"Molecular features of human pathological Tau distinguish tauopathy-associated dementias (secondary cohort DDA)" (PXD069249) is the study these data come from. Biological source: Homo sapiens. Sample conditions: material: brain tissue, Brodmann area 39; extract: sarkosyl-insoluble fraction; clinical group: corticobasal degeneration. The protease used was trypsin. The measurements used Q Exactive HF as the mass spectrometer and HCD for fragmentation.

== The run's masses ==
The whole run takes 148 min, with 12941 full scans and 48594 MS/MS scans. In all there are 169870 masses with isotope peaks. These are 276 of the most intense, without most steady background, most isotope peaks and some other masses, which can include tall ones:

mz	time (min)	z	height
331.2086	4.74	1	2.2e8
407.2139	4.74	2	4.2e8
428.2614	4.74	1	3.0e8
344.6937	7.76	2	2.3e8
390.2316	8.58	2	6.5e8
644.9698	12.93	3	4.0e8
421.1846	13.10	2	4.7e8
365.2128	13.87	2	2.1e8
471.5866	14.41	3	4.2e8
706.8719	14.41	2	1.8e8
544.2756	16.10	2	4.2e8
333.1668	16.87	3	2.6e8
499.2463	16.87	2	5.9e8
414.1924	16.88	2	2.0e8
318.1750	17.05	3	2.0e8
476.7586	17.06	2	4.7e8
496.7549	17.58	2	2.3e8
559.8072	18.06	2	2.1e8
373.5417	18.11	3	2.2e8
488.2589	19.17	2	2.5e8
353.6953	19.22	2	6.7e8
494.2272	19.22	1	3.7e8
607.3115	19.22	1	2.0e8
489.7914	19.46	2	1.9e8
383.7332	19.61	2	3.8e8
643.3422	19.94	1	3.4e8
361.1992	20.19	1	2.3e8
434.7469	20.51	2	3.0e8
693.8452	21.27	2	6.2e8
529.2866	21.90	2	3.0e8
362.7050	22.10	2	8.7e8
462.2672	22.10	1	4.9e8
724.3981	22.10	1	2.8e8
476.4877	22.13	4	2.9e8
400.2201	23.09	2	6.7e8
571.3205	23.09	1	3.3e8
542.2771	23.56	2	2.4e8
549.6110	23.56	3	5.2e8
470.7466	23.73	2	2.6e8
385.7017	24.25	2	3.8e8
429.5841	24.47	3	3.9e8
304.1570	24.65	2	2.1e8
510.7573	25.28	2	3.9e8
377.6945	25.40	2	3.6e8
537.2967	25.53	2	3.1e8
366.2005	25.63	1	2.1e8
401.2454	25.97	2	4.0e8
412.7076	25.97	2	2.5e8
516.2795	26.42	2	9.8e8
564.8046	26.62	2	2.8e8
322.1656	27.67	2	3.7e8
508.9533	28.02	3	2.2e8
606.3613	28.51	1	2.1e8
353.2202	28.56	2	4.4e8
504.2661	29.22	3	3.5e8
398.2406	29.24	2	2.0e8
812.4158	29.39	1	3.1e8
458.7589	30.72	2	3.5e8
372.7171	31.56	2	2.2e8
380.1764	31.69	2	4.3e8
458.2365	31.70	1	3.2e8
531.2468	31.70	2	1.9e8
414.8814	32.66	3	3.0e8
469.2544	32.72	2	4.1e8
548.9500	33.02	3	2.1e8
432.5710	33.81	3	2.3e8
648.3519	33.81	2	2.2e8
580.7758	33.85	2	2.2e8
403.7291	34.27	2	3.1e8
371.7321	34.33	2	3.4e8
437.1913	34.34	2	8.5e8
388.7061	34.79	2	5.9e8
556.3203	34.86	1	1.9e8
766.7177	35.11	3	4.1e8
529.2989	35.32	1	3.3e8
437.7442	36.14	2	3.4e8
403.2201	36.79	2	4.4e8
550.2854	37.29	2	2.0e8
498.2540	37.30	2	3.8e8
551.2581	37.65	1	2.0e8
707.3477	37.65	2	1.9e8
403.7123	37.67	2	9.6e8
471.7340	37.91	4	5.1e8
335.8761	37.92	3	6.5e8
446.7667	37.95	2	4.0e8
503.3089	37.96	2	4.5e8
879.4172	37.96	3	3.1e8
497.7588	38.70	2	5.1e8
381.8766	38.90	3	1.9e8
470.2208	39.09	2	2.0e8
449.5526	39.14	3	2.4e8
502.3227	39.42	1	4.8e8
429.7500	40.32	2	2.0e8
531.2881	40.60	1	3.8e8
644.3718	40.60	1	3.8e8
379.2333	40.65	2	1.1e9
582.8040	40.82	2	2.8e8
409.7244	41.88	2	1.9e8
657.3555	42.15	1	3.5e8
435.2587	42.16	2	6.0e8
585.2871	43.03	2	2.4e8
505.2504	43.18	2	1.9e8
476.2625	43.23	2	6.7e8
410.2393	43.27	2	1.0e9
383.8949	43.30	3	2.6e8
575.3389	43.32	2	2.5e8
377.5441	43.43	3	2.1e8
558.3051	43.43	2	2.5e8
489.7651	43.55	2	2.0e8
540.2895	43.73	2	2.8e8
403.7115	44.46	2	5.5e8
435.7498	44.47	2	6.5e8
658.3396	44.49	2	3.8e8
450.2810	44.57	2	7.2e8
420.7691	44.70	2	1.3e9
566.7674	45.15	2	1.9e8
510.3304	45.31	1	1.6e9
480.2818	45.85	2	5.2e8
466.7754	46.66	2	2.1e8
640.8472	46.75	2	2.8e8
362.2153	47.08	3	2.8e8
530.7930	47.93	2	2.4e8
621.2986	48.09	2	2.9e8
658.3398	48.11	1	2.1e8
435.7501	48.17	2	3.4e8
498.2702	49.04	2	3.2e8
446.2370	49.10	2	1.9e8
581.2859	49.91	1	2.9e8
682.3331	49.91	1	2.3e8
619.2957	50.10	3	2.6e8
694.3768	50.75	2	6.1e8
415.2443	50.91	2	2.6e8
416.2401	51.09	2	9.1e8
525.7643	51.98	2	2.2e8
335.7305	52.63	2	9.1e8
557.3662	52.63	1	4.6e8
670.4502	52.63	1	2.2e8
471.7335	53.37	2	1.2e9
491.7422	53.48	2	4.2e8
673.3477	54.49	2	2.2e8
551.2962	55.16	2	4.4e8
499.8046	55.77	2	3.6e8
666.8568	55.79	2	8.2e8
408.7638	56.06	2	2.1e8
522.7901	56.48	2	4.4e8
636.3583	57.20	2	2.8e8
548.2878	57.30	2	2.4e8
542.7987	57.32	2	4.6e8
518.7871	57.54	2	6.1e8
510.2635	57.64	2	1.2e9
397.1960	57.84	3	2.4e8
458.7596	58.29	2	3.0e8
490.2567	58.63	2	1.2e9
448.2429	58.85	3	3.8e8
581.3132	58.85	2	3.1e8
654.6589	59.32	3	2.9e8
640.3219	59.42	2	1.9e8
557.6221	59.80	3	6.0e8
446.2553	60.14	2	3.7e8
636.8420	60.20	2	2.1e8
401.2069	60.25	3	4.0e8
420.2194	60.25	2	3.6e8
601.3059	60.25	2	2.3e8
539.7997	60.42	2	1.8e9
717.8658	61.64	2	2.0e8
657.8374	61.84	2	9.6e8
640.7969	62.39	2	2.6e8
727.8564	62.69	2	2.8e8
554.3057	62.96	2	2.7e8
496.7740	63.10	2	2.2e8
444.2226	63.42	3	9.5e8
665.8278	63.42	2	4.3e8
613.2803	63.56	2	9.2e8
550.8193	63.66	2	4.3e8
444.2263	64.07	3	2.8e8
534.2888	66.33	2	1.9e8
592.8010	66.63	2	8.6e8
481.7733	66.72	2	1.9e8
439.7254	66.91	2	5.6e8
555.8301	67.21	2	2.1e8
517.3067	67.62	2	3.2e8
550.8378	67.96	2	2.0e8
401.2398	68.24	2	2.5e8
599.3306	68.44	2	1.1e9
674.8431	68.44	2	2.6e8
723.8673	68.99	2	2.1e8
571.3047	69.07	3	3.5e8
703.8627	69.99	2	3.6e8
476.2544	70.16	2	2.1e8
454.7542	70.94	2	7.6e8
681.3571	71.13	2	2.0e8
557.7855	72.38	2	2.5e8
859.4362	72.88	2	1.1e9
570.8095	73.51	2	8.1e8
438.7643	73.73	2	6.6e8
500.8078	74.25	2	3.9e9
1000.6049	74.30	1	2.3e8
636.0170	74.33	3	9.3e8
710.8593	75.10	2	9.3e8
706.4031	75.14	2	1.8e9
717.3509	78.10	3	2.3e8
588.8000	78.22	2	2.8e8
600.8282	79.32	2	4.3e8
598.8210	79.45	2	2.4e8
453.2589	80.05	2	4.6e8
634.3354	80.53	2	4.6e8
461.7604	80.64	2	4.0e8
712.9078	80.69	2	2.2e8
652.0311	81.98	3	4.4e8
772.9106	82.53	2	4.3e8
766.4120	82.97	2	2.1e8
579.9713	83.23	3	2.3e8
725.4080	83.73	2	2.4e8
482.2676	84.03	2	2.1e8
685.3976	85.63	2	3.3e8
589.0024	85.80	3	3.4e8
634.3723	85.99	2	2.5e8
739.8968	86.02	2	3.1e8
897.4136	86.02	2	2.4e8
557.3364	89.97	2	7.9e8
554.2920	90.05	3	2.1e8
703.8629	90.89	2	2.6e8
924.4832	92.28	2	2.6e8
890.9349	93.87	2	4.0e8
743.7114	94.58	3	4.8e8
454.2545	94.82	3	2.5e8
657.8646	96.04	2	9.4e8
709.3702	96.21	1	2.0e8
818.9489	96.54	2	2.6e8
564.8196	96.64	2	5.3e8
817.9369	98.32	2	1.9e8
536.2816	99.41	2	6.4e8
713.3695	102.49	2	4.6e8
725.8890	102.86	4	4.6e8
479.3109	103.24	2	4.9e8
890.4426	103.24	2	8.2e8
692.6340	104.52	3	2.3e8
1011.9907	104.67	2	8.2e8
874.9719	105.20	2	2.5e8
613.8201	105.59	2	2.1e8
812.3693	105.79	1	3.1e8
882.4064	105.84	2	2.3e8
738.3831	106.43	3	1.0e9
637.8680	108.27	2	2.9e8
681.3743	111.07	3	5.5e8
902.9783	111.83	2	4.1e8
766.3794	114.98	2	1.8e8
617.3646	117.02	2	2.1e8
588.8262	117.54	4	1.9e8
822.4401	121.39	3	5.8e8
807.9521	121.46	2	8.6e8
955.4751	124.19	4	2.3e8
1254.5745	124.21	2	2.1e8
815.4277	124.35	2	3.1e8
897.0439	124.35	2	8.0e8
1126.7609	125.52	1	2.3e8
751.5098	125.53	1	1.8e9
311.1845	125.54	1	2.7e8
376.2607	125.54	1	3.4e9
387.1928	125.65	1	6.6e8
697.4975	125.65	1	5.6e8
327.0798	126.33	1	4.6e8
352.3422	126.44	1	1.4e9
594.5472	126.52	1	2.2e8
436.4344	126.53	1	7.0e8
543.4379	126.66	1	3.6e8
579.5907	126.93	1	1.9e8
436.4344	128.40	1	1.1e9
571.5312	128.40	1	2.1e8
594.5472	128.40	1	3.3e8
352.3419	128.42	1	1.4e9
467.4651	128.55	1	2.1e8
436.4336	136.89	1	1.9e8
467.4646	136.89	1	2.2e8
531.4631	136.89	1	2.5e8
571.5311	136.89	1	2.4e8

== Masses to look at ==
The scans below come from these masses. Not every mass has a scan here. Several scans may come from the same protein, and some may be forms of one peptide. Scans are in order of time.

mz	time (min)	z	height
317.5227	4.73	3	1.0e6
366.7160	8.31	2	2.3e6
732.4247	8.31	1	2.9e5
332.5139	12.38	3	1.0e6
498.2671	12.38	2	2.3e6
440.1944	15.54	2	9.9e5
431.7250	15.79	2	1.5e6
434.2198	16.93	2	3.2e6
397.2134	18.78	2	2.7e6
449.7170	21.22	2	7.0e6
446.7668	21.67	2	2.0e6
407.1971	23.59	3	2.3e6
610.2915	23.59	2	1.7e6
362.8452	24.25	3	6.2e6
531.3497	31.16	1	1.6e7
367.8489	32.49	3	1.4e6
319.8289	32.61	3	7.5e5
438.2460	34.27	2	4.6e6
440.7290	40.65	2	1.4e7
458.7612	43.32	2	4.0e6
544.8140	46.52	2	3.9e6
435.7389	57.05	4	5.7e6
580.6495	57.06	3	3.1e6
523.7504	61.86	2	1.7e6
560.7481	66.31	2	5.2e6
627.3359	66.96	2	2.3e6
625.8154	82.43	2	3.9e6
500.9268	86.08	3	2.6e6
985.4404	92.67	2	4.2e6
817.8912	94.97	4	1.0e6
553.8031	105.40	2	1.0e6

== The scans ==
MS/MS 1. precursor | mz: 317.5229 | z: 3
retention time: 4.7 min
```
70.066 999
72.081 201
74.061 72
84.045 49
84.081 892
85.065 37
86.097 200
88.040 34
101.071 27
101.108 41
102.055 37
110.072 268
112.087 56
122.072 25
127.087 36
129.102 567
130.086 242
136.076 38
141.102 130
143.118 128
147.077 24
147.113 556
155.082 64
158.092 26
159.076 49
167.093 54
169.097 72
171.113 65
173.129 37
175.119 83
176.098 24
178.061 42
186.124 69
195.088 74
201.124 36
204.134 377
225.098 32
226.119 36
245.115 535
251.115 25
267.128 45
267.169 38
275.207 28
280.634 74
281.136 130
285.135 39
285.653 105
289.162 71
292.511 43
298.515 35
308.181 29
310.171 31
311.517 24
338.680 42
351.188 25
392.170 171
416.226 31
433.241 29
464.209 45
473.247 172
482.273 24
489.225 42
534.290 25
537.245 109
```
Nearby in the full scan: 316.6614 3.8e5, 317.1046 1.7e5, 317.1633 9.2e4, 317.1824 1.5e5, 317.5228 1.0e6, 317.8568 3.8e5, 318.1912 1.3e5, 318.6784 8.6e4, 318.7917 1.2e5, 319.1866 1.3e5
Annotation: no ion series assigned
Suggested sequence: no reliable match

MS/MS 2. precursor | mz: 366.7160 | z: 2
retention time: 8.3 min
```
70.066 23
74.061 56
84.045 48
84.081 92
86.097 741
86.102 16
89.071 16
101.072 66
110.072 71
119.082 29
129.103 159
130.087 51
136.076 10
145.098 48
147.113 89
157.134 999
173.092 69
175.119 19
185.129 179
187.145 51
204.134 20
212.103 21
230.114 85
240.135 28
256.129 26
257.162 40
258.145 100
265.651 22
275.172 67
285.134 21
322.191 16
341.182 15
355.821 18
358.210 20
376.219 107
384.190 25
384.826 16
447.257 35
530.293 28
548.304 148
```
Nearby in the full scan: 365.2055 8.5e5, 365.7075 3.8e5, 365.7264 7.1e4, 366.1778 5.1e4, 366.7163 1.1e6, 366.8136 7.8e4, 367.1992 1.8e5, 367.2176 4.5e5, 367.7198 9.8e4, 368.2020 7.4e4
Annotation: 147.113 (y1 +K), 275.172 (y3 +GA), 376.219 (y4 +T), 447.257 (y5 +A), 548.304 (y6 +T), 185.129 (b2 +LA), 129.103 (y1-H2O), 130.087 (y1-NH3), 257.162 (y3-H2O), 258.145 (y3-NH3), 358.210 (y4-H2O), 530.293 (y6-H2O), 265.651 (y6-H2O++), 157.134 (a2), 145.098 (int(AT-CO)), 173.092 (int(AT)), 212.103 (int(ATG-H2O)), 230.114 (int(ATG)), 74.061 (imm. T), 84.081 (imm. K-NH3), 86.097 (imm. L/I)
Suggested sequence: LATATGAK [very high, 99%]

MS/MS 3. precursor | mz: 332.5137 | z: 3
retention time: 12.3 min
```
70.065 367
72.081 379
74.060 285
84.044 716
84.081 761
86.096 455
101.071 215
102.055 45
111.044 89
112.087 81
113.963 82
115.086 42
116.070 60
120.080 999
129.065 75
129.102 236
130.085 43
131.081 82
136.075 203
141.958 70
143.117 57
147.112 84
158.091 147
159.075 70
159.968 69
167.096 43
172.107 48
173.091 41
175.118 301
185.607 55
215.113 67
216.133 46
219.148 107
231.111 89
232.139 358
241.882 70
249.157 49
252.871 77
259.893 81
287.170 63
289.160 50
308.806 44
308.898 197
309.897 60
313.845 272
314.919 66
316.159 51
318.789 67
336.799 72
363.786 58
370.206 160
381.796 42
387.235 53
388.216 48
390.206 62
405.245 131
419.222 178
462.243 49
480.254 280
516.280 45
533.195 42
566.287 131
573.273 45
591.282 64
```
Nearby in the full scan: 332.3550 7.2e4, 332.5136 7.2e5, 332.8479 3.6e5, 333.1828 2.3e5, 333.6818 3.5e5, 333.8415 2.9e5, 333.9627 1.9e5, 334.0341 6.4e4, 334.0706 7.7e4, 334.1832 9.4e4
Annotation: 175.118 (y1 +R), 232.139 (y2 +G), 167.096 (y3++ +T), 480.254 (y4 +F), 216.133 (b2 +KS), 287.170 (b3 +A), 388.216 (b4 +T), 516.280 (b5 +Q), 158.091 (y1-NH3), 215.113 (y2-NH3), 316.159 (y3-NH3), 462.243 (y4-H2O), 591.282 (y5-NH3), 370.206 (b4-H2O), 185.607 (b4-H2O++), 74.060 (imm. T), 84.044 (imm. Q-NH3), 84.081 (imm. K-NH3), 101.071 (imm. Q), 112.087 (imm. R-NH3), 120.080 (imm. F)
Suggested sequence: KSATQFTGR [very high, 99%]

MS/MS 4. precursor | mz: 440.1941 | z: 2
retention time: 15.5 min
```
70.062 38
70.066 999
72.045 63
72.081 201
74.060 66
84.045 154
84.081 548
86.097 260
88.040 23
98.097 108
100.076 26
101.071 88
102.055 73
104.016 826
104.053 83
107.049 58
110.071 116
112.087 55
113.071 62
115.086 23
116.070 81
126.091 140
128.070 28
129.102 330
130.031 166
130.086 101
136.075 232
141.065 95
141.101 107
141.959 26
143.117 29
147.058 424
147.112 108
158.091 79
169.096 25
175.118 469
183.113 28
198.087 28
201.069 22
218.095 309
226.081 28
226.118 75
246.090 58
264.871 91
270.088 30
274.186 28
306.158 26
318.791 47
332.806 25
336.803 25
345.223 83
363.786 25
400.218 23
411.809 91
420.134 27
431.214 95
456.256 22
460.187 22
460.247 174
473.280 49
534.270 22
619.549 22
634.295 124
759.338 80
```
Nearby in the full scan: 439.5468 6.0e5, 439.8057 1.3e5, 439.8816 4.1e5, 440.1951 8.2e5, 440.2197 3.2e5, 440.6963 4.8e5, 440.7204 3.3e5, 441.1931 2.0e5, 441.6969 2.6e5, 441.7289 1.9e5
Annotation: 175.118 (y1 +R), 460.247 (y4 +GLD), 634.295 (y5 +C[Propionamide]), 246.090 (b2 +C[Propionamide]A), 420.134 (b3 +C[Propionamide]), 158.091 (y1-NH3), 147.058 (a1), 218.095 (a2), 460.187 (int(C[Propionamide]GLD)), 86.097 (imm. L/I), 88.040 (imm. D), 112.087 (imm. R-NH3)
Suggested sequence: C[Propionamide]AC[Propionamide]GLDR [moderate, 80%]; alternatively something unlisted [very low, 20%]

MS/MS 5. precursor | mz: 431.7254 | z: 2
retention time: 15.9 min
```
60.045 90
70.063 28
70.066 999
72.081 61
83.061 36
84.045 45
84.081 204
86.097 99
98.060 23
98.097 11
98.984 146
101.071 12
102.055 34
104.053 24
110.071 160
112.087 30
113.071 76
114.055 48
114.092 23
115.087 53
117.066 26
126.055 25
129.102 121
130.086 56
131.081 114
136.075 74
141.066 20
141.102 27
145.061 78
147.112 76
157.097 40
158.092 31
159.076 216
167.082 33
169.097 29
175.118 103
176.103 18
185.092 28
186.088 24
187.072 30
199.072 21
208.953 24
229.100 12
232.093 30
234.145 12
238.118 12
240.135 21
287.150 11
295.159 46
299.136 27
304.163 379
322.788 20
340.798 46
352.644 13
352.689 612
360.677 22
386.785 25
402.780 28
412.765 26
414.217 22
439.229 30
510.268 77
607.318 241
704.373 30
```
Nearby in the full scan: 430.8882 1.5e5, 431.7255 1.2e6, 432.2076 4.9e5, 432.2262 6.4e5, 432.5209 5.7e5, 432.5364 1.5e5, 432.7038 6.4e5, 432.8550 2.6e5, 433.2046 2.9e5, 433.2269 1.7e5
Annotation: 175.118 (y1 +R), 439.229 (y3 +TY), 510.268 (y4 +A), 607.318 (y5 +P), 304.163 (y5++), 704.373 (y6 +P), 352.689 (y6++), 159.076 (b2 +AS), 158.092 (y1-NH3), 295.159 (y5-H2O++), 141.066 (b2-H2O), 238.118 (b3-H2O), 131.081 (a2), 141.102 (int(PA-CO)), 157.097 (int(SP-CO)), 167.082 (int(SP-H2O)), 169.097 (int(PA)), 185.092 (int(SP)), 60.045 (imm. S), 70.066 (imm. P), 112.087 (imm. R-NH3), 136.075 (imm. Y)
Suggested sequence: ASPPATYR [very high, 99%]

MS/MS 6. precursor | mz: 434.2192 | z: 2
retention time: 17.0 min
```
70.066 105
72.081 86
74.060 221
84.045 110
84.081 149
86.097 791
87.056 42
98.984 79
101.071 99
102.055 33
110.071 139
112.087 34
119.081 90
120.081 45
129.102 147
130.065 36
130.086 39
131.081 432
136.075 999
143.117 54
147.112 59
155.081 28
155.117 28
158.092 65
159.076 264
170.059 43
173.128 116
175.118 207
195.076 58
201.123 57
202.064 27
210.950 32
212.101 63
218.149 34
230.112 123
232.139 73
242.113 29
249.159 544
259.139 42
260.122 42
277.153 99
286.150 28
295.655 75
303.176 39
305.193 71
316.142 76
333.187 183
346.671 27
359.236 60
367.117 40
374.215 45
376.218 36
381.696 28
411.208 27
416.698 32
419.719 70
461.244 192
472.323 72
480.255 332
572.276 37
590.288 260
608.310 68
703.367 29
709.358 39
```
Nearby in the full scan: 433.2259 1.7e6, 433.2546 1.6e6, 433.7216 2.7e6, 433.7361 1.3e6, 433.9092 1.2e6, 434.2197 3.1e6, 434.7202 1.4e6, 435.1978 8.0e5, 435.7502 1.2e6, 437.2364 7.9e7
Relative to scan 3, the neutral mass is about 128.10 Da lighter. Recurring here: that scan's y1, y2 and y4. Shifted by that mass: scan 3's b3 to 159.076 (b2 here), b4 to 260.122 (b3 here).
Annotation: 175.118 (y1 +R), 232.139 (y2 +G), 333.187 (y3 +T), 480.255 (y4 +F), 608.310 (y5 +Q), 709.358 (y6 +T), 159.076 (b2 +SA), 260.122 (b3 +T), 158.092 (y1-NH3), 295.655 (y5-H2O++), 346.671 (y6-NH3++), 381.696 (y7-H2O++), 242.113 (b3-H2O), 131.081 (a2), 74.060 (imm. T), 84.045 (imm. Q-NH3), 101.071 (imm. Q), 112.087 (imm. R-NH3), 120.081 (imm. F)
Suggested sequence: SATQFTGR [very high, 99%]

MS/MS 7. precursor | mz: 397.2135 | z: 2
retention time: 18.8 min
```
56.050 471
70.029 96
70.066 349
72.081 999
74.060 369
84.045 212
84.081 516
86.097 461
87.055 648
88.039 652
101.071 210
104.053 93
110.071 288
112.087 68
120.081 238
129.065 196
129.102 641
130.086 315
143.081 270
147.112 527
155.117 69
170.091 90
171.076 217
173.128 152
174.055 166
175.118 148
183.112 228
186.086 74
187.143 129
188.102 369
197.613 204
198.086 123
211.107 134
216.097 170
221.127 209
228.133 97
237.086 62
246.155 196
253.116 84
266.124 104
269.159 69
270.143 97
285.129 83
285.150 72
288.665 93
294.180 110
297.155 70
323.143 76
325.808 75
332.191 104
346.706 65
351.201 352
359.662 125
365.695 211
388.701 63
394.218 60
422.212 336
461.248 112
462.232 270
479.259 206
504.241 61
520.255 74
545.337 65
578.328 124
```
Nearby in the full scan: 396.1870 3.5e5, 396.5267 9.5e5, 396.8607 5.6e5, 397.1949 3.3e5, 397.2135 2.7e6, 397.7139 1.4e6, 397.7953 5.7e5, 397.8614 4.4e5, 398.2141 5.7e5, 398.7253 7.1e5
Annotation: 147.112 (y1 +K), 294.180 (y2 +F), 351.201 (y3 +G), 479.259 (y4 +Q), 578.328 (y5 +V), 216.097 (b2 +NT), 129.102 (y1-H2O), 130.086 (y1-NH3), 461.248 (y4-H2O), 462.232 (y4-NH3), 198.086 (b2-H2O), 297.155 (b3-H2O), 87.055 (a1), 188.102 (a2), 388.701 (precursor-NH3++), 72.081 (imm. V), 74.060 (imm. T), 84.045 (imm. Q-NH3), 84.081 (imm. K-NH3), 101.071 (imm. Q), 120.081 (imm. F)
Suggested sequence: NTVQGFK [very high, 99%]

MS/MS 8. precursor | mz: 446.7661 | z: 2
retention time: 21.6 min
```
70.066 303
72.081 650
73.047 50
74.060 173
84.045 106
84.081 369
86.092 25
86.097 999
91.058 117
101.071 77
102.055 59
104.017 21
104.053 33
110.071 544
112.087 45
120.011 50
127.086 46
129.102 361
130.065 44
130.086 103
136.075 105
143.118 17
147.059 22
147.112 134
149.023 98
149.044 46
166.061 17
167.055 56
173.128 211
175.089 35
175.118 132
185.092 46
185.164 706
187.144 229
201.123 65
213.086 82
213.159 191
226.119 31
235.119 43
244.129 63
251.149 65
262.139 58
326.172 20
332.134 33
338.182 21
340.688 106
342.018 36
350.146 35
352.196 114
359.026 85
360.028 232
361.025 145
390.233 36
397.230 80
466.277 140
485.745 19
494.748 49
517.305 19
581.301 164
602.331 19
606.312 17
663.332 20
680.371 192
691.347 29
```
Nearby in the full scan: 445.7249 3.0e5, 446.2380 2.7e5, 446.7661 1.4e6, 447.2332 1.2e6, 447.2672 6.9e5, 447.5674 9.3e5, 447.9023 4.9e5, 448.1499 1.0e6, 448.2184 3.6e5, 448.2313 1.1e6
Annotation: 175.118 (y1 +R), 338.182 (y2 +Y), 466.277 (y3 +K), 581.301 (y4 +D), 680.371 (y5 +V), 340.688 (y5++), 397.230 (y6++ +I), 213.159 (b2 +VI), 185.164 (a2), 244.129 (int(DK)), 72.081 (imm. V), 84.081 (imm. K-NH3), 86.097 (imm. L/I), 112.087 (imm. R-NH3), 136.075 (imm. Y)
Suggested sequence: VIVDKYR [very high, 99%]

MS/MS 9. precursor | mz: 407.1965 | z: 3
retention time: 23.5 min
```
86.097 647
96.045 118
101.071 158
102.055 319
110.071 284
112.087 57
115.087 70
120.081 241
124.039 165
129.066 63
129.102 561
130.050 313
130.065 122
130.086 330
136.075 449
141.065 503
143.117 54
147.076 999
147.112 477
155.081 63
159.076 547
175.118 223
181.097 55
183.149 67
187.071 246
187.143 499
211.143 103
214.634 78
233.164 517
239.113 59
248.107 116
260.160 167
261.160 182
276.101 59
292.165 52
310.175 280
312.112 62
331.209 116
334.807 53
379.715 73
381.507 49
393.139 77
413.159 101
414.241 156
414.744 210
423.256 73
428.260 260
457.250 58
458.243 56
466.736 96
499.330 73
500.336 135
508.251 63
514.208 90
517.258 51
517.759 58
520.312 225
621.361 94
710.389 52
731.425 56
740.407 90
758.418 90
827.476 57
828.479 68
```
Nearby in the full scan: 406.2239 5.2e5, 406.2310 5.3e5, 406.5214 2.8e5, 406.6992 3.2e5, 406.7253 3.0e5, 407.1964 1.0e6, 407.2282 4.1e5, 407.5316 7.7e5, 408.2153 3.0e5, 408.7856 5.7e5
Annotation: 147.112 (y1 +K), 310.175 (y2 +Y), 423.256 (y3 +L), 520.312 (y4 +P), 621.361 (y5 +T), 758.418 (y6 +H), 379.715 (y6++), 466.736 (y7++ +C[Propionamide]), 517.258 (y8++ +T), 187.071 (b2 +GE), 129.102 (y1-H2O), 130.086 (y1-NH3), 292.165 (y2-H2O), 147.076 (y2-NH3++), 740.407 (y6-H2O), 508.251 (y8-H2O++), 159.076 (a2), 183.149 (int(PL-CO)), 211.143 (int(PL)), 239.113 (int(HT)), 248.107 (int(TC[Propionamide]-CO)), 276.101 (int(TC[Propionamide])), 312.112 (int(C[Propionamide]H)), 413.159 (int(TC[Propionamide]H)), 514.208 (int(TC[Propionamide]HT)), 86.097 (imm. L/I), 102.055 (imm. E), 110.071 (imm. H), 136.075 (imm. Y), 517.759 (y8++ isotope)
Suggested sequence: GETC[Propionamide]HTPLYK [very high, 99%]

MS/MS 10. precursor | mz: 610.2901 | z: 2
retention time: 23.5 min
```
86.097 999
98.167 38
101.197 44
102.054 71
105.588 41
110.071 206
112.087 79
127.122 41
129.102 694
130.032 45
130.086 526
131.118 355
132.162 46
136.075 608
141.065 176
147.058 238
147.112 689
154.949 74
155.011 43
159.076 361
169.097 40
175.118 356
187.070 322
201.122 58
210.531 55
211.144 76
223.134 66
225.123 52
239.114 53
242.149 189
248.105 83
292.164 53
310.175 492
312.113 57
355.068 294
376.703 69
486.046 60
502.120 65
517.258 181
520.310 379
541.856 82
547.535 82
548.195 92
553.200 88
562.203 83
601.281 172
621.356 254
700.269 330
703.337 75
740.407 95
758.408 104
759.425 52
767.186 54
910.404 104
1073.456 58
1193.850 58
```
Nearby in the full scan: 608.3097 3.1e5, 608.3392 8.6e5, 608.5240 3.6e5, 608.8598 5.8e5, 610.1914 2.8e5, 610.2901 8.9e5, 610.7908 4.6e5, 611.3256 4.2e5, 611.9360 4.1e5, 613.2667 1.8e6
Same neutral mass as scan 9, in a different charge state and at about the same time. Shared peaks include that scan's b2, y1, y2, y4, y5, y6 and y8++.
Annotation: 147.112 (y1 +K), 310.175 (y2 +Y), 520.310 (y4 +PL), 621.356 (y5 +T), 758.408 (y6 +H), 517.258 (y8++ +TC[Propionamide]), 187.070 (b2 +GE), 700.269 (b6), 910.404 (b8 +PL), 1073.456 (b9 +Y), 129.102 (y1-H2O), 130.086 (y1-NH3), 292.164 (y2-H2O), 740.407 (y6-H2O), 159.076 (a2), 601.281 (precursor-H2O++), 211.144 (int(PL)), 239.114 (int(HT)), 312.113 (int(C[Propionamide]H)), 86.097 (imm. L/I), 102.054 (imm. E), 110.071 (imm. H), 136.075 (imm. Y)
Suggested sequence: GETC[Propionamide]HTPLYK [very high, 99%]

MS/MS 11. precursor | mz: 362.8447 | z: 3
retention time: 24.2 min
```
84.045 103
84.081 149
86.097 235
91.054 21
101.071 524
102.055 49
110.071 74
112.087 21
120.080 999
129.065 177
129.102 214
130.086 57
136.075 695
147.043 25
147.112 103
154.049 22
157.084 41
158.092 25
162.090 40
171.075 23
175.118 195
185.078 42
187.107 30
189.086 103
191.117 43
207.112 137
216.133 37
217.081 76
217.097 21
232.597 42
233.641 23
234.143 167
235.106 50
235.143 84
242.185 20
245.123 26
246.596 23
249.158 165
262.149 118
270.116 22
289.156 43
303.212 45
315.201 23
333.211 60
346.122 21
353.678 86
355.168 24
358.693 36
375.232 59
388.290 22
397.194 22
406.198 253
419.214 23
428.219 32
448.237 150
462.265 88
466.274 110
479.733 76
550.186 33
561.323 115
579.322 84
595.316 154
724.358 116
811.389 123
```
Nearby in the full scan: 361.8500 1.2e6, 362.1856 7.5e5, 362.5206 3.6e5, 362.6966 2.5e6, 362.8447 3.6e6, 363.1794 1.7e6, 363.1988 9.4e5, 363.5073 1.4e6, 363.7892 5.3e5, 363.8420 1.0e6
Annotation: 175.118 (y1 +R), 303.212 (y2 +K), 466.274 (y3 +Y), 233.641 (y3++), 595.316 (y4 +E), 724.358 (y5 +E), 811.389 (y6 +S), 406.198 (y6++), 479.733 (y7++ +F), 129.065 (b2 +GA), 158.092 (y1-NH3), 289.156 (y4-H2O++), 353.678 (y5-H2O++), 397.194 (y6-H2O++), 101.071 (a2), 189.086 (int(SE-CO)), 207.112 (int(FS-CO)), 217.081 (int(SE)), 217.097 (int(FS-H2O)), 235.106 (int(FS)), 346.122 (int(SEE)), 84.045 (imm. E-H2O), 84.081 (imm. K-NH3), 102.055 (imm. E), 112.087 (imm. R-NH3), 120.080 (imm. F), 136.075 (imm. Y)
Suggested sequence: GAFSEEYKR [very high, 99%]

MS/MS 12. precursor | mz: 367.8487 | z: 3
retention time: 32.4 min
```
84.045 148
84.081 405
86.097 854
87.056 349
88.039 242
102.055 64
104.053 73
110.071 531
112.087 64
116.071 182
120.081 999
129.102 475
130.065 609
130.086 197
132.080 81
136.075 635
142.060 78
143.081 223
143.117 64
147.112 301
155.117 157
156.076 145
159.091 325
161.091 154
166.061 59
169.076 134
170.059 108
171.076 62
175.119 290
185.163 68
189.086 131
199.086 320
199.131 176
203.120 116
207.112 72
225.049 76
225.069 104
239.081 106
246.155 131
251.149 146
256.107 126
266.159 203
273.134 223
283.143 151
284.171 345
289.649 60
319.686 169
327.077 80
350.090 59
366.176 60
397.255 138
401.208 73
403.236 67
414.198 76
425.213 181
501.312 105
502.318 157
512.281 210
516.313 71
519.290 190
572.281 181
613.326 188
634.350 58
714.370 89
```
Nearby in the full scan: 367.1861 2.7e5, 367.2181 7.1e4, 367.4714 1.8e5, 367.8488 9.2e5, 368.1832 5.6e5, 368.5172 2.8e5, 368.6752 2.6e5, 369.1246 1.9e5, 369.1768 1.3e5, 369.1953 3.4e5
Annotation: 147.112 (y1 +K), 284.171 (y2 +H), 397.255 (y3 +I), 199.131 (y3++), 512.281 (y4 +D), 613.326 (y5 +T), 714.370 (y6 +T), 401.208 (y7++ +S), 129.102 (y1-H2O), 130.086 (y1-NH3), 266.159 (y2-H2O), 87.056 (a1), 273.134 (a2), 366.176 (int(DIH)), 84.081 (imm. K-NH3), 86.097 (imm. L/I), 88.039 (imm. D), 110.071 (imm. H), 159.091 (imm. W)
Suggested sequence: NWSTTDIHK [very high, 99%]

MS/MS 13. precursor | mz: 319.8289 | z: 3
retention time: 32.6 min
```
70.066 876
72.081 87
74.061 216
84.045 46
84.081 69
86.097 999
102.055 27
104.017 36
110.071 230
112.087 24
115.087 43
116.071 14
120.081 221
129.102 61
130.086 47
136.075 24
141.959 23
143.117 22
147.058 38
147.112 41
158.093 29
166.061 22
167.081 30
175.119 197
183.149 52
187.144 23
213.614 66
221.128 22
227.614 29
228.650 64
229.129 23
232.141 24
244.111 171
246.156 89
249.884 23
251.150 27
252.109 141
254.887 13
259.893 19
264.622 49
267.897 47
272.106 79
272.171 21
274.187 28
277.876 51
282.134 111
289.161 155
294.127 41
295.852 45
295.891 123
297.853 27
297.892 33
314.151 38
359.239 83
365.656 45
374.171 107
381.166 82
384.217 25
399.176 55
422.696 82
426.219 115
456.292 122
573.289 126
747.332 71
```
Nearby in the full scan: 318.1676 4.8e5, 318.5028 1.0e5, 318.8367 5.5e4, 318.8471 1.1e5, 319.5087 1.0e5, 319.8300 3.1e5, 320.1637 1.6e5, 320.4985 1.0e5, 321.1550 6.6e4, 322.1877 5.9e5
Annotation: 175.119 (y1 +R), 232.141 (y2 +G), 289.161 (y3 +G), 426.219 (y4 +H), 213.614 (y4++), 573.289 (y5 +F), 747.332 (y6 +C[Propionamide]), 374.171 (y6++), 422.696 (y7++ +P), 282.134 (y7+++), 158.093 (y1-NH3), 365.656 (y6-NH3++), 183.149 (a2), 314.151 (precursor-NH3+++), 244.111 (int(PC[Propionamide]-CO)), 252.109 (int(HGG)), 272.106 (int(PC[Propionamide])), 399.176 (int(FHGG)), 70.066 (imm. P), 86.097 (imm. L/I), 110.071 (imm. H), 112.087 (imm. R-NH3), 120.081 (imm. F)
Suggested sequence: LPC[Propionamide]FHGGR [very high, 99%]

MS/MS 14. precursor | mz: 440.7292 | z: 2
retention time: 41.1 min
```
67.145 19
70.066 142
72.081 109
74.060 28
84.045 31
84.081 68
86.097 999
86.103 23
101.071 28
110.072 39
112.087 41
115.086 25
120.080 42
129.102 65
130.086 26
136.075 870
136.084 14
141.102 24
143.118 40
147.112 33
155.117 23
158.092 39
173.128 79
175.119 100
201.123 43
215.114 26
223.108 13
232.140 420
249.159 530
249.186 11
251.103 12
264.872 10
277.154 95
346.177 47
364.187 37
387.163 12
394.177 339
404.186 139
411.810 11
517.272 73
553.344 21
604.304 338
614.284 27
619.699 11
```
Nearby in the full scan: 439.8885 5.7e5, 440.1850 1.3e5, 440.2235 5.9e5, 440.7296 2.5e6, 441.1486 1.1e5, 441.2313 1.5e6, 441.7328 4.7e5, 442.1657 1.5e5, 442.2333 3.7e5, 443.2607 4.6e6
Annotation: 175.119 (y1 +R), 232.140 (y2 +G), 404.186 (y4 +GN[Deamidated]), 517.272 (y5 +L), 604.304 (y6 +S), 277.154 (b2 +LY), 364.187 (b3 +S), 158.092 (y1-NH3), 215.114 (y2-NH3), 387.163 (y4-NH3), 346.177 (b3-H2O), 249.159 (a2), 173.128 (int(SL-CO)), 201.123 (int(SL)), 223.108 (int(YS-CO)), 251.103 (int(YS)), 86.097 (imm. L/I), 112.087 (imm. R-NH3), 136.075 (imm. Y)
Suggested sequence: LYSLGN[Deamidated]GR [very high, 99%]

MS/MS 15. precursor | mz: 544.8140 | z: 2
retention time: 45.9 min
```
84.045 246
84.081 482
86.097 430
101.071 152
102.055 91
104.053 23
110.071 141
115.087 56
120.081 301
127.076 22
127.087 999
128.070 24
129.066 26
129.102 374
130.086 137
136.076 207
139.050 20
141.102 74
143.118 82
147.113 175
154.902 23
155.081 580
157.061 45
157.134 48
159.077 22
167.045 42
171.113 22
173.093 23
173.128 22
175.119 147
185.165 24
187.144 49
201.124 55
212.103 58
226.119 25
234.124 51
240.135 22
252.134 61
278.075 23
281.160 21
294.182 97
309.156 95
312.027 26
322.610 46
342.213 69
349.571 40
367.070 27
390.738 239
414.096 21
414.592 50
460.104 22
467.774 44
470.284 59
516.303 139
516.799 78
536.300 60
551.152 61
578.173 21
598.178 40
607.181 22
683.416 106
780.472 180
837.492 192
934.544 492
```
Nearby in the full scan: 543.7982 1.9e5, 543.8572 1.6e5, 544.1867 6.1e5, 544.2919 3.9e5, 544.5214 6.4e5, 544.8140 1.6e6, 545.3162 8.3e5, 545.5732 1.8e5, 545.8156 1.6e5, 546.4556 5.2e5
Annotation: 175.119 (y1 +R), 683.416 (y7), 342.213 (y7++), 780.472 (y8 +P), 390.738 (y8++), 837.492 (y9 +G), 934.544 (y10 +P), 467.774 (y10++), 516.303 (y11++ +P), 155.081 (b2 +GP), 252.134 (b3 +P), 309.156 (b4 +G), 234.124 (b3-H2O), 127.087 (a2), 281.160 (a4), 536.300 (precursor-NH3++), 212.103 (int(PGG))
Suggested sequence: GPPGPPGGVVVR [very high, 99%]

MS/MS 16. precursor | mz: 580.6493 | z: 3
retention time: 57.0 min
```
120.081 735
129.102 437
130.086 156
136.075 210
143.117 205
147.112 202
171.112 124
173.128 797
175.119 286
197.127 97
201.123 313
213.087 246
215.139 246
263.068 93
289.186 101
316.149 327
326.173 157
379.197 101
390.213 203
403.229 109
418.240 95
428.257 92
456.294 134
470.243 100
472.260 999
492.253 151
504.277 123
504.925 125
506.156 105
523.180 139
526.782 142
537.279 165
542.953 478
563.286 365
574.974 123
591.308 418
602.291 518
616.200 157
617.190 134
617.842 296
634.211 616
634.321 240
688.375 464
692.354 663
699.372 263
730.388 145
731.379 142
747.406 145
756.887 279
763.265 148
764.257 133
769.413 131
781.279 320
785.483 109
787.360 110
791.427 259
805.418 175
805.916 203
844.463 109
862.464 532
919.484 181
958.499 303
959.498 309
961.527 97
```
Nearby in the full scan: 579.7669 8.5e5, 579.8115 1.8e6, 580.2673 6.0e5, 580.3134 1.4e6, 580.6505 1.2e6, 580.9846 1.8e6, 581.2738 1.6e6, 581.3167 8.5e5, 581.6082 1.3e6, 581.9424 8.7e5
Annotation: 175.119 (y1 +R), 492.253 (y4 +PGY), 688.375 (y6 +PV), 844.463 (y7 +R), 472.260 (y12+++), 542.953 (y14+++ +PD), 326.173 (b3 +LPD), 526.782 (b9++), 617.842 (y11-NH3++), 699.372 (y12-NH3++), 756.887 (y13-NH3++), 805.418 (y14-NH3++), 574.974 (precursor-NH3+++), 136.075 (imm. Y), 805.916 (y14-NH3++ isotope)
Suggested sequence: LPDYPRPGRPVPGYR [high, 90%]
Looks chimeric with: TVDLKPDWGK, 2+, precursor 579.81. Ions: 147.112 (y1), 201.123 (b2), 316.149 (b3), 390.213 (y3), 602.291 (y5), 730.388 (y6), 958.499 (y8)

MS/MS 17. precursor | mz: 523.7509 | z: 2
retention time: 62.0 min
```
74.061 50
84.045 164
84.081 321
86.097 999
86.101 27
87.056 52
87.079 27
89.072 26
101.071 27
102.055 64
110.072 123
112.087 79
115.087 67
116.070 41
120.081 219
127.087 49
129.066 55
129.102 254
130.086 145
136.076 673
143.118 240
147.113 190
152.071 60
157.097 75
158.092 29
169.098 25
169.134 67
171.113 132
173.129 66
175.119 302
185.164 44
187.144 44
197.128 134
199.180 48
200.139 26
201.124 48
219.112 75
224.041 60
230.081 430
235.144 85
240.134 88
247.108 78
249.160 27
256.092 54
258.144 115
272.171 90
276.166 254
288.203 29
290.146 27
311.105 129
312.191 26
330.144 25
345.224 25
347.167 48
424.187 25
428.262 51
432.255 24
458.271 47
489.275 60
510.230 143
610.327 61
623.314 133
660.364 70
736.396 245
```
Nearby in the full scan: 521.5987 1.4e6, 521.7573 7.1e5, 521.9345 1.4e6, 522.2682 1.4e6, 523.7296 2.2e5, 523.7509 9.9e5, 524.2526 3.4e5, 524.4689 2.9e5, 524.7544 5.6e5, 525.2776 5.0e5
Annotation: 175.119 (y1 +R), 290.146 (y2 +D), 347.167 (y3 +G), 510.230 (y4 +Y), 623.314 (y5 +L), 736.396 (y6 +L), 311.105 (b2 +YM[Oxidation]), 424.187 (b3 +L), 158.092 (y1-NH3), 330.144 (y3-NH3), 247.108 (y4-NH3++), 86.097 (imm. L/I), 112.087 (imm. R-NH3), 136.076 (imm. Y)
Suggested sequence: YM[Oxidation]LLYGDR [very high, 99%]

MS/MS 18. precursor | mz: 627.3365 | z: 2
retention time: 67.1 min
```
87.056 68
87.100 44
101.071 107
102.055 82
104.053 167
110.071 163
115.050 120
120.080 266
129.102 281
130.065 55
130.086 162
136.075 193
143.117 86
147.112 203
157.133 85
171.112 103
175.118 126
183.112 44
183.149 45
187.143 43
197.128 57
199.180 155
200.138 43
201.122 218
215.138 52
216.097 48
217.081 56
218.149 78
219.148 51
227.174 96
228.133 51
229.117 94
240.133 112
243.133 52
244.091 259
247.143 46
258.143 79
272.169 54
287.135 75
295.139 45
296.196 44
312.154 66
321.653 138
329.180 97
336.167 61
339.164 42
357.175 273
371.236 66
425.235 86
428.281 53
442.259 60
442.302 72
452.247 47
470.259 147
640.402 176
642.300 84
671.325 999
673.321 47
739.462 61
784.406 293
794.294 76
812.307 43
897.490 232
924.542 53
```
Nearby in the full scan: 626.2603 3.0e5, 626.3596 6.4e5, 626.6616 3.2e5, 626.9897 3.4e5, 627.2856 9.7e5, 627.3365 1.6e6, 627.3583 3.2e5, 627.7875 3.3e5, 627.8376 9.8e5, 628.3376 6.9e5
Annotation: 175.118 (y1 +R), 272.169 (y2 +P), 671.325 (y5 +PC[Propionamide]Q), 336.167 (y5++), 784.406 (y6 +I), 897.490 (y7 +L), 115.050 (b2 +GG), 244.091 (b3 +E), 357.175 (b4 +I), 470.259 (b5 +L), 339.164 (b4-H2O), 452.247 (b5-H2O), 87.056 (a2), 216.097 (a3), 329.180 (a4), 101.071 (imm. Q), 102.055 (imm. E)
Suggested sequence: GGEILIPC[Propionamide]QPR [very high, 99%]
Looks chimeric with: DLTGQVPTPVVK, 2+, precursor 627.36. Ions: 147.112 (y1), 229.117 (b2), 442.302 (y4), 640.402 (y6), 739.462 (y7), 924.542 (y9)

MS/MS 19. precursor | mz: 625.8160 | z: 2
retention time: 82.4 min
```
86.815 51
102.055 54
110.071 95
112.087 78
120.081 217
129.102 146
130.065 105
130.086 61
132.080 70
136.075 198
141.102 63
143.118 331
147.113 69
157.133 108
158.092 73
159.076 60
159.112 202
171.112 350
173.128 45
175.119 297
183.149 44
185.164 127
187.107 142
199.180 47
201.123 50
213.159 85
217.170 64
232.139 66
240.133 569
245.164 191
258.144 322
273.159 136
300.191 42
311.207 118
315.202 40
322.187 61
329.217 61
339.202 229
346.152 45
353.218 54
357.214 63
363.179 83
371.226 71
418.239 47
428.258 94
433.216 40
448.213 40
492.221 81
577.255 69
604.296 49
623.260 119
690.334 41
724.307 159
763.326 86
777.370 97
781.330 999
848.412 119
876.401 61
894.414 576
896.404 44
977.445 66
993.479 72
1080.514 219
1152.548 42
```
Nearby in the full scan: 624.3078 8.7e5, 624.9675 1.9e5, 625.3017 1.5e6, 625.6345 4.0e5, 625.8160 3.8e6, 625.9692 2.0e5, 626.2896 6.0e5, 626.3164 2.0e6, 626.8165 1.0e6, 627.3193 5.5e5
Annotation: 175.119 (y1 +R), 232.139 (y2 +G), 363.179 (y3 +M), 492.221 (y4 +E), 623.260 (y5 +M), 724.307 (y6 +T), 781.330 (y7 +G), 894.414 (y8 +L), 993.479 (y9 +V), 1080.514 (y10 +S), 171.112 (b2 +VA), 258.144 (b3 +S), 357.214 (b4 +V), 158.092 (y1-NH3), 346.152 (y3-NH3), 763.326 (y7-H2O), 876.401 (y8-H2O), 240.133 (b3-H2O), 339.202 (b4-H2O), 143.118 (a2), 329.217 (a4), 159.076 (int(AS)), 159.112 (int(SV-CO)), 185.164 (int(VL-CO)), 187.107 (int(SV)), 213.159 (int(VL)), 300.191 (int(SVL)), 371.226 (int(ASVL)), 102.055 (imm. E), 112.087 (imm. R-NH3)
Suggested sequence: VASVLGTMEMGR [very high, 99%]

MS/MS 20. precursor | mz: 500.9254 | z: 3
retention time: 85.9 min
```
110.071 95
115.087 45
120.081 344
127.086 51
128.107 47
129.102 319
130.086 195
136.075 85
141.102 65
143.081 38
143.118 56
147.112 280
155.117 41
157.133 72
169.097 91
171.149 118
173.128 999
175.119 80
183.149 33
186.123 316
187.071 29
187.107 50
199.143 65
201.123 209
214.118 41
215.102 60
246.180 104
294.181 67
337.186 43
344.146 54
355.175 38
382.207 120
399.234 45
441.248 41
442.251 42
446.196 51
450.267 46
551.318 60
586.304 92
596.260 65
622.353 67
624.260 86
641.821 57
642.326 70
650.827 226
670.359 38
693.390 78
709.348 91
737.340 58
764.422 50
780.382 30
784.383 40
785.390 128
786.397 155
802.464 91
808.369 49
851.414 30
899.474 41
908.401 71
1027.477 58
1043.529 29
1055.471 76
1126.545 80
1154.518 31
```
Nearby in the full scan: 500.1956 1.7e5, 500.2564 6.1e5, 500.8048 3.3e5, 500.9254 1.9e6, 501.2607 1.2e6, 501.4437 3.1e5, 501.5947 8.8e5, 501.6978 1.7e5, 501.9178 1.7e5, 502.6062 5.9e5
Annotation: no ion series assigned
Suggested sequence: unidentified

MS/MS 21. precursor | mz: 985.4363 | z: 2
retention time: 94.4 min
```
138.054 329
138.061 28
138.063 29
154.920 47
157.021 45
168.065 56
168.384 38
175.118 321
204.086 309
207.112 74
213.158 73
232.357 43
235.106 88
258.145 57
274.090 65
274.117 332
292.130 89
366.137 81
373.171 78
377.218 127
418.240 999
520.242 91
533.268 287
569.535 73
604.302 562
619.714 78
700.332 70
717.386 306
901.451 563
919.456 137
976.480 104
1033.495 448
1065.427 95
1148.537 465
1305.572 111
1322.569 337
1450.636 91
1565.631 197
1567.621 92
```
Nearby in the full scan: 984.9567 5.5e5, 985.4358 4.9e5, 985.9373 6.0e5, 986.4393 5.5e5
Annotation: no ion series assigned
Suggested sequence: no reliable match

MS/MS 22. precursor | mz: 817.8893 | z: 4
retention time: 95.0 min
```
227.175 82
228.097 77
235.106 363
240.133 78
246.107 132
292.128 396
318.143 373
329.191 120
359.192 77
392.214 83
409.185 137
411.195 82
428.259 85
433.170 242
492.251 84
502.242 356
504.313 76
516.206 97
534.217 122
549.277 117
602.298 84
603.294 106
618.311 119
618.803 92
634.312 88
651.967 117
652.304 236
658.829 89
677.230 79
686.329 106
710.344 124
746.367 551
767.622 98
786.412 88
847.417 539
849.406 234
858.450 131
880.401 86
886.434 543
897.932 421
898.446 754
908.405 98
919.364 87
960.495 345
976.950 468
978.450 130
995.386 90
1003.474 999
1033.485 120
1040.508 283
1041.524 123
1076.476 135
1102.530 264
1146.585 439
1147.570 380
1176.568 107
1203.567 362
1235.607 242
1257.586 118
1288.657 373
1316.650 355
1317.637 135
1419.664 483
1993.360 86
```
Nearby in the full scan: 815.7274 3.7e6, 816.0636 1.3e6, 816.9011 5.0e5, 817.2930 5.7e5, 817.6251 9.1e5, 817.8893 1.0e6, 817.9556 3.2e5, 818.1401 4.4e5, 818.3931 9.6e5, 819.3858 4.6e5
Annotation: 492.251 (y4), 549.277 (y5 +G), 686.329 (y6 +H), 849.406 (y7 +Y), 1003.474 (y9 +PG), 502.242 (y9++), 1102.530 (y10 +V), 1419.664 (y13 +PGY), 710.344 (y13++), 976.950 (y18++), 1033.485 (y19++ +I), 886.434 (b8), 1040.508 (b10 +PG), 1203.567 (b11 +Y), 602.298 (b11++), 1316.650 (b12 +I), 658.829 (b12++), 1288.657 (a12), 318.143 (int(PGY)), 433.170 (int(PGYD)), 534.217 (int(PGYDT))
Suggested sequence: SRPVPGYEPGYIPGYDTPGYVPGYHGPGYR [high, 90%]

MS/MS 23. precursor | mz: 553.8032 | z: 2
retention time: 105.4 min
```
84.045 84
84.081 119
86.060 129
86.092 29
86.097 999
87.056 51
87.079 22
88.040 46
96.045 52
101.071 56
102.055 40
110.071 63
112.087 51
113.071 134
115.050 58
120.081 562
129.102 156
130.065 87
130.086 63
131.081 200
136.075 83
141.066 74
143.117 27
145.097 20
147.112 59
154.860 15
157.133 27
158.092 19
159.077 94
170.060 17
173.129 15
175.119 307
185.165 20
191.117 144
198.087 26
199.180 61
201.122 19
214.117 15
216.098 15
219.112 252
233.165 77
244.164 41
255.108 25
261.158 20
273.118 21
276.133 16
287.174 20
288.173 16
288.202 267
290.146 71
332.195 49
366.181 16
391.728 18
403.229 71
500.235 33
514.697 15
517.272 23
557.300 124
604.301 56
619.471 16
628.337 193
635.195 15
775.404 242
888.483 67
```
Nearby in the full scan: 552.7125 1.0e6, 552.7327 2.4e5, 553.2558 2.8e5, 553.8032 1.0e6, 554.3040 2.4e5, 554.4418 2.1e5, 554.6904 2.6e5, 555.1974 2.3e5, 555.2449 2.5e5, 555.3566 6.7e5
Annotation: 175.119 (y1 +R), 288.202 (y2 +L), 403.229 (y3 +D), 557.300 (y5 +GP), 628.337 (y6 +A), 775.404 (y7 +F), 888.483 (y8 +I), 219.112 (b2 +FA), 332.195 (b3 +I), 158.092 (y1-NH3), 191.117 (a2), 233.165 (int(IF-CO)), 261.158 (int(IF)), 276.133 (int(FAG)), 86.097 (imm. L/I), 88.040 (imm. D), 112.087 (imm. R-NH3), 120.081 (imm. F)
Suggested sequence: FAIFAGPDLR [very high, 99%]

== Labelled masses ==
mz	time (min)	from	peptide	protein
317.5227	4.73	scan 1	not assigned	-
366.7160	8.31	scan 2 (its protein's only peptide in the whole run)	LATATGAK	WDR11 (rests on one peptide)
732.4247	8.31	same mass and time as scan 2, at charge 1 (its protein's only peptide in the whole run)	LATATGAK	WDR11 (rests on one peptide)
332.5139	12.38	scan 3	KSATQFTGR	NAXE
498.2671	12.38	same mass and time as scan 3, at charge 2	KSATQFTGR	NAXE
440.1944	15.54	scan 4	C[Propionamide]AC[Propionamide]GLDR (uncertain)	CNTNAP1, if the peptide is right
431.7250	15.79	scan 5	ASPPATYR	CNTN2
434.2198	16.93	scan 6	SATQFTGR	NAXE
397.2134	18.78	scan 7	NTVQGFK	HSPA4
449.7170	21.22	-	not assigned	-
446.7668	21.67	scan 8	VIVDKYR	CNP
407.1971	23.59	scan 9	GETC[Propionamide]HTPLYK	CNTNAP1
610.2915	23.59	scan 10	GETC[Propionamide]HTPLYK	CNTNAP1
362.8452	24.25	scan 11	GAFSEEYKR	CNP
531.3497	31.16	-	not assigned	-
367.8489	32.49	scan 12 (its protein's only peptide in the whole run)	NWSTTDIHK	GYG2 (rests on one peptide)
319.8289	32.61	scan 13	LPC[Propionamide]FHGGR	CNTNAP1
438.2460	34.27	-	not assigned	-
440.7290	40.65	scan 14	LYSLGN[Deamidated]GR	CNP
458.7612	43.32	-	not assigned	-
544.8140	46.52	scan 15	GPPGPPGGVVVR	CNTN2
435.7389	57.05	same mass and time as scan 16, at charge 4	LPDYPRPGRPVPGYR	CNTNAP1
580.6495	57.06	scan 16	LPDYPRPGRPVPGYR	CNTNAP1
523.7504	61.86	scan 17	YM[Oxidation]LLYGDR	CNTNAP1
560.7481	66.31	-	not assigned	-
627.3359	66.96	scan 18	GGEILIPC[Propionamide]QPR	CNTN2
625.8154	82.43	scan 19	VASVLGTMEMGR	AKR7A2
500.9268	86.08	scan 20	not assigned	-
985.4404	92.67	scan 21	not assigned	-
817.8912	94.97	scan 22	SRPVPGYEPGYIPGYDTPGYVPGYHGPGYR	CNTNAP1
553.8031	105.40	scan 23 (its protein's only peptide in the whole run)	FAIFAGPDLR	NTNG2 (rests on one peptide)

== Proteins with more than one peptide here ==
- Scans 3 and 6: 2 peptides of NAD(P)H-hydrate epimerase (NAXE, Q8NCW5). These scans cover residues 246-254 of its 288 residues.
- Scans 5, 15 and 18: 3 peptides of Contactin-2 (CNTN2, Q02246). These scans cover residues 65-72, 433-443 and 606-617 of its 1040 residues.
- Scans 8, 11 and 14: 3 peptides of 2',3'-cyclic-nucleotide 3'-phosphodiesterase (CNP, P09543). These scans cover residues 69-75, 94-102 and 372-379 of its 421 residues.
- Scans 9, 10, 13, 16, 17 and 22: 5 peptides of Contactin-associated protein 1 (CNTNAP1, P78357). These scans cover residues 100-107, 573-582, 966-973 and 1029-1073 of its 1384 residues. Scan 4 may belong here too.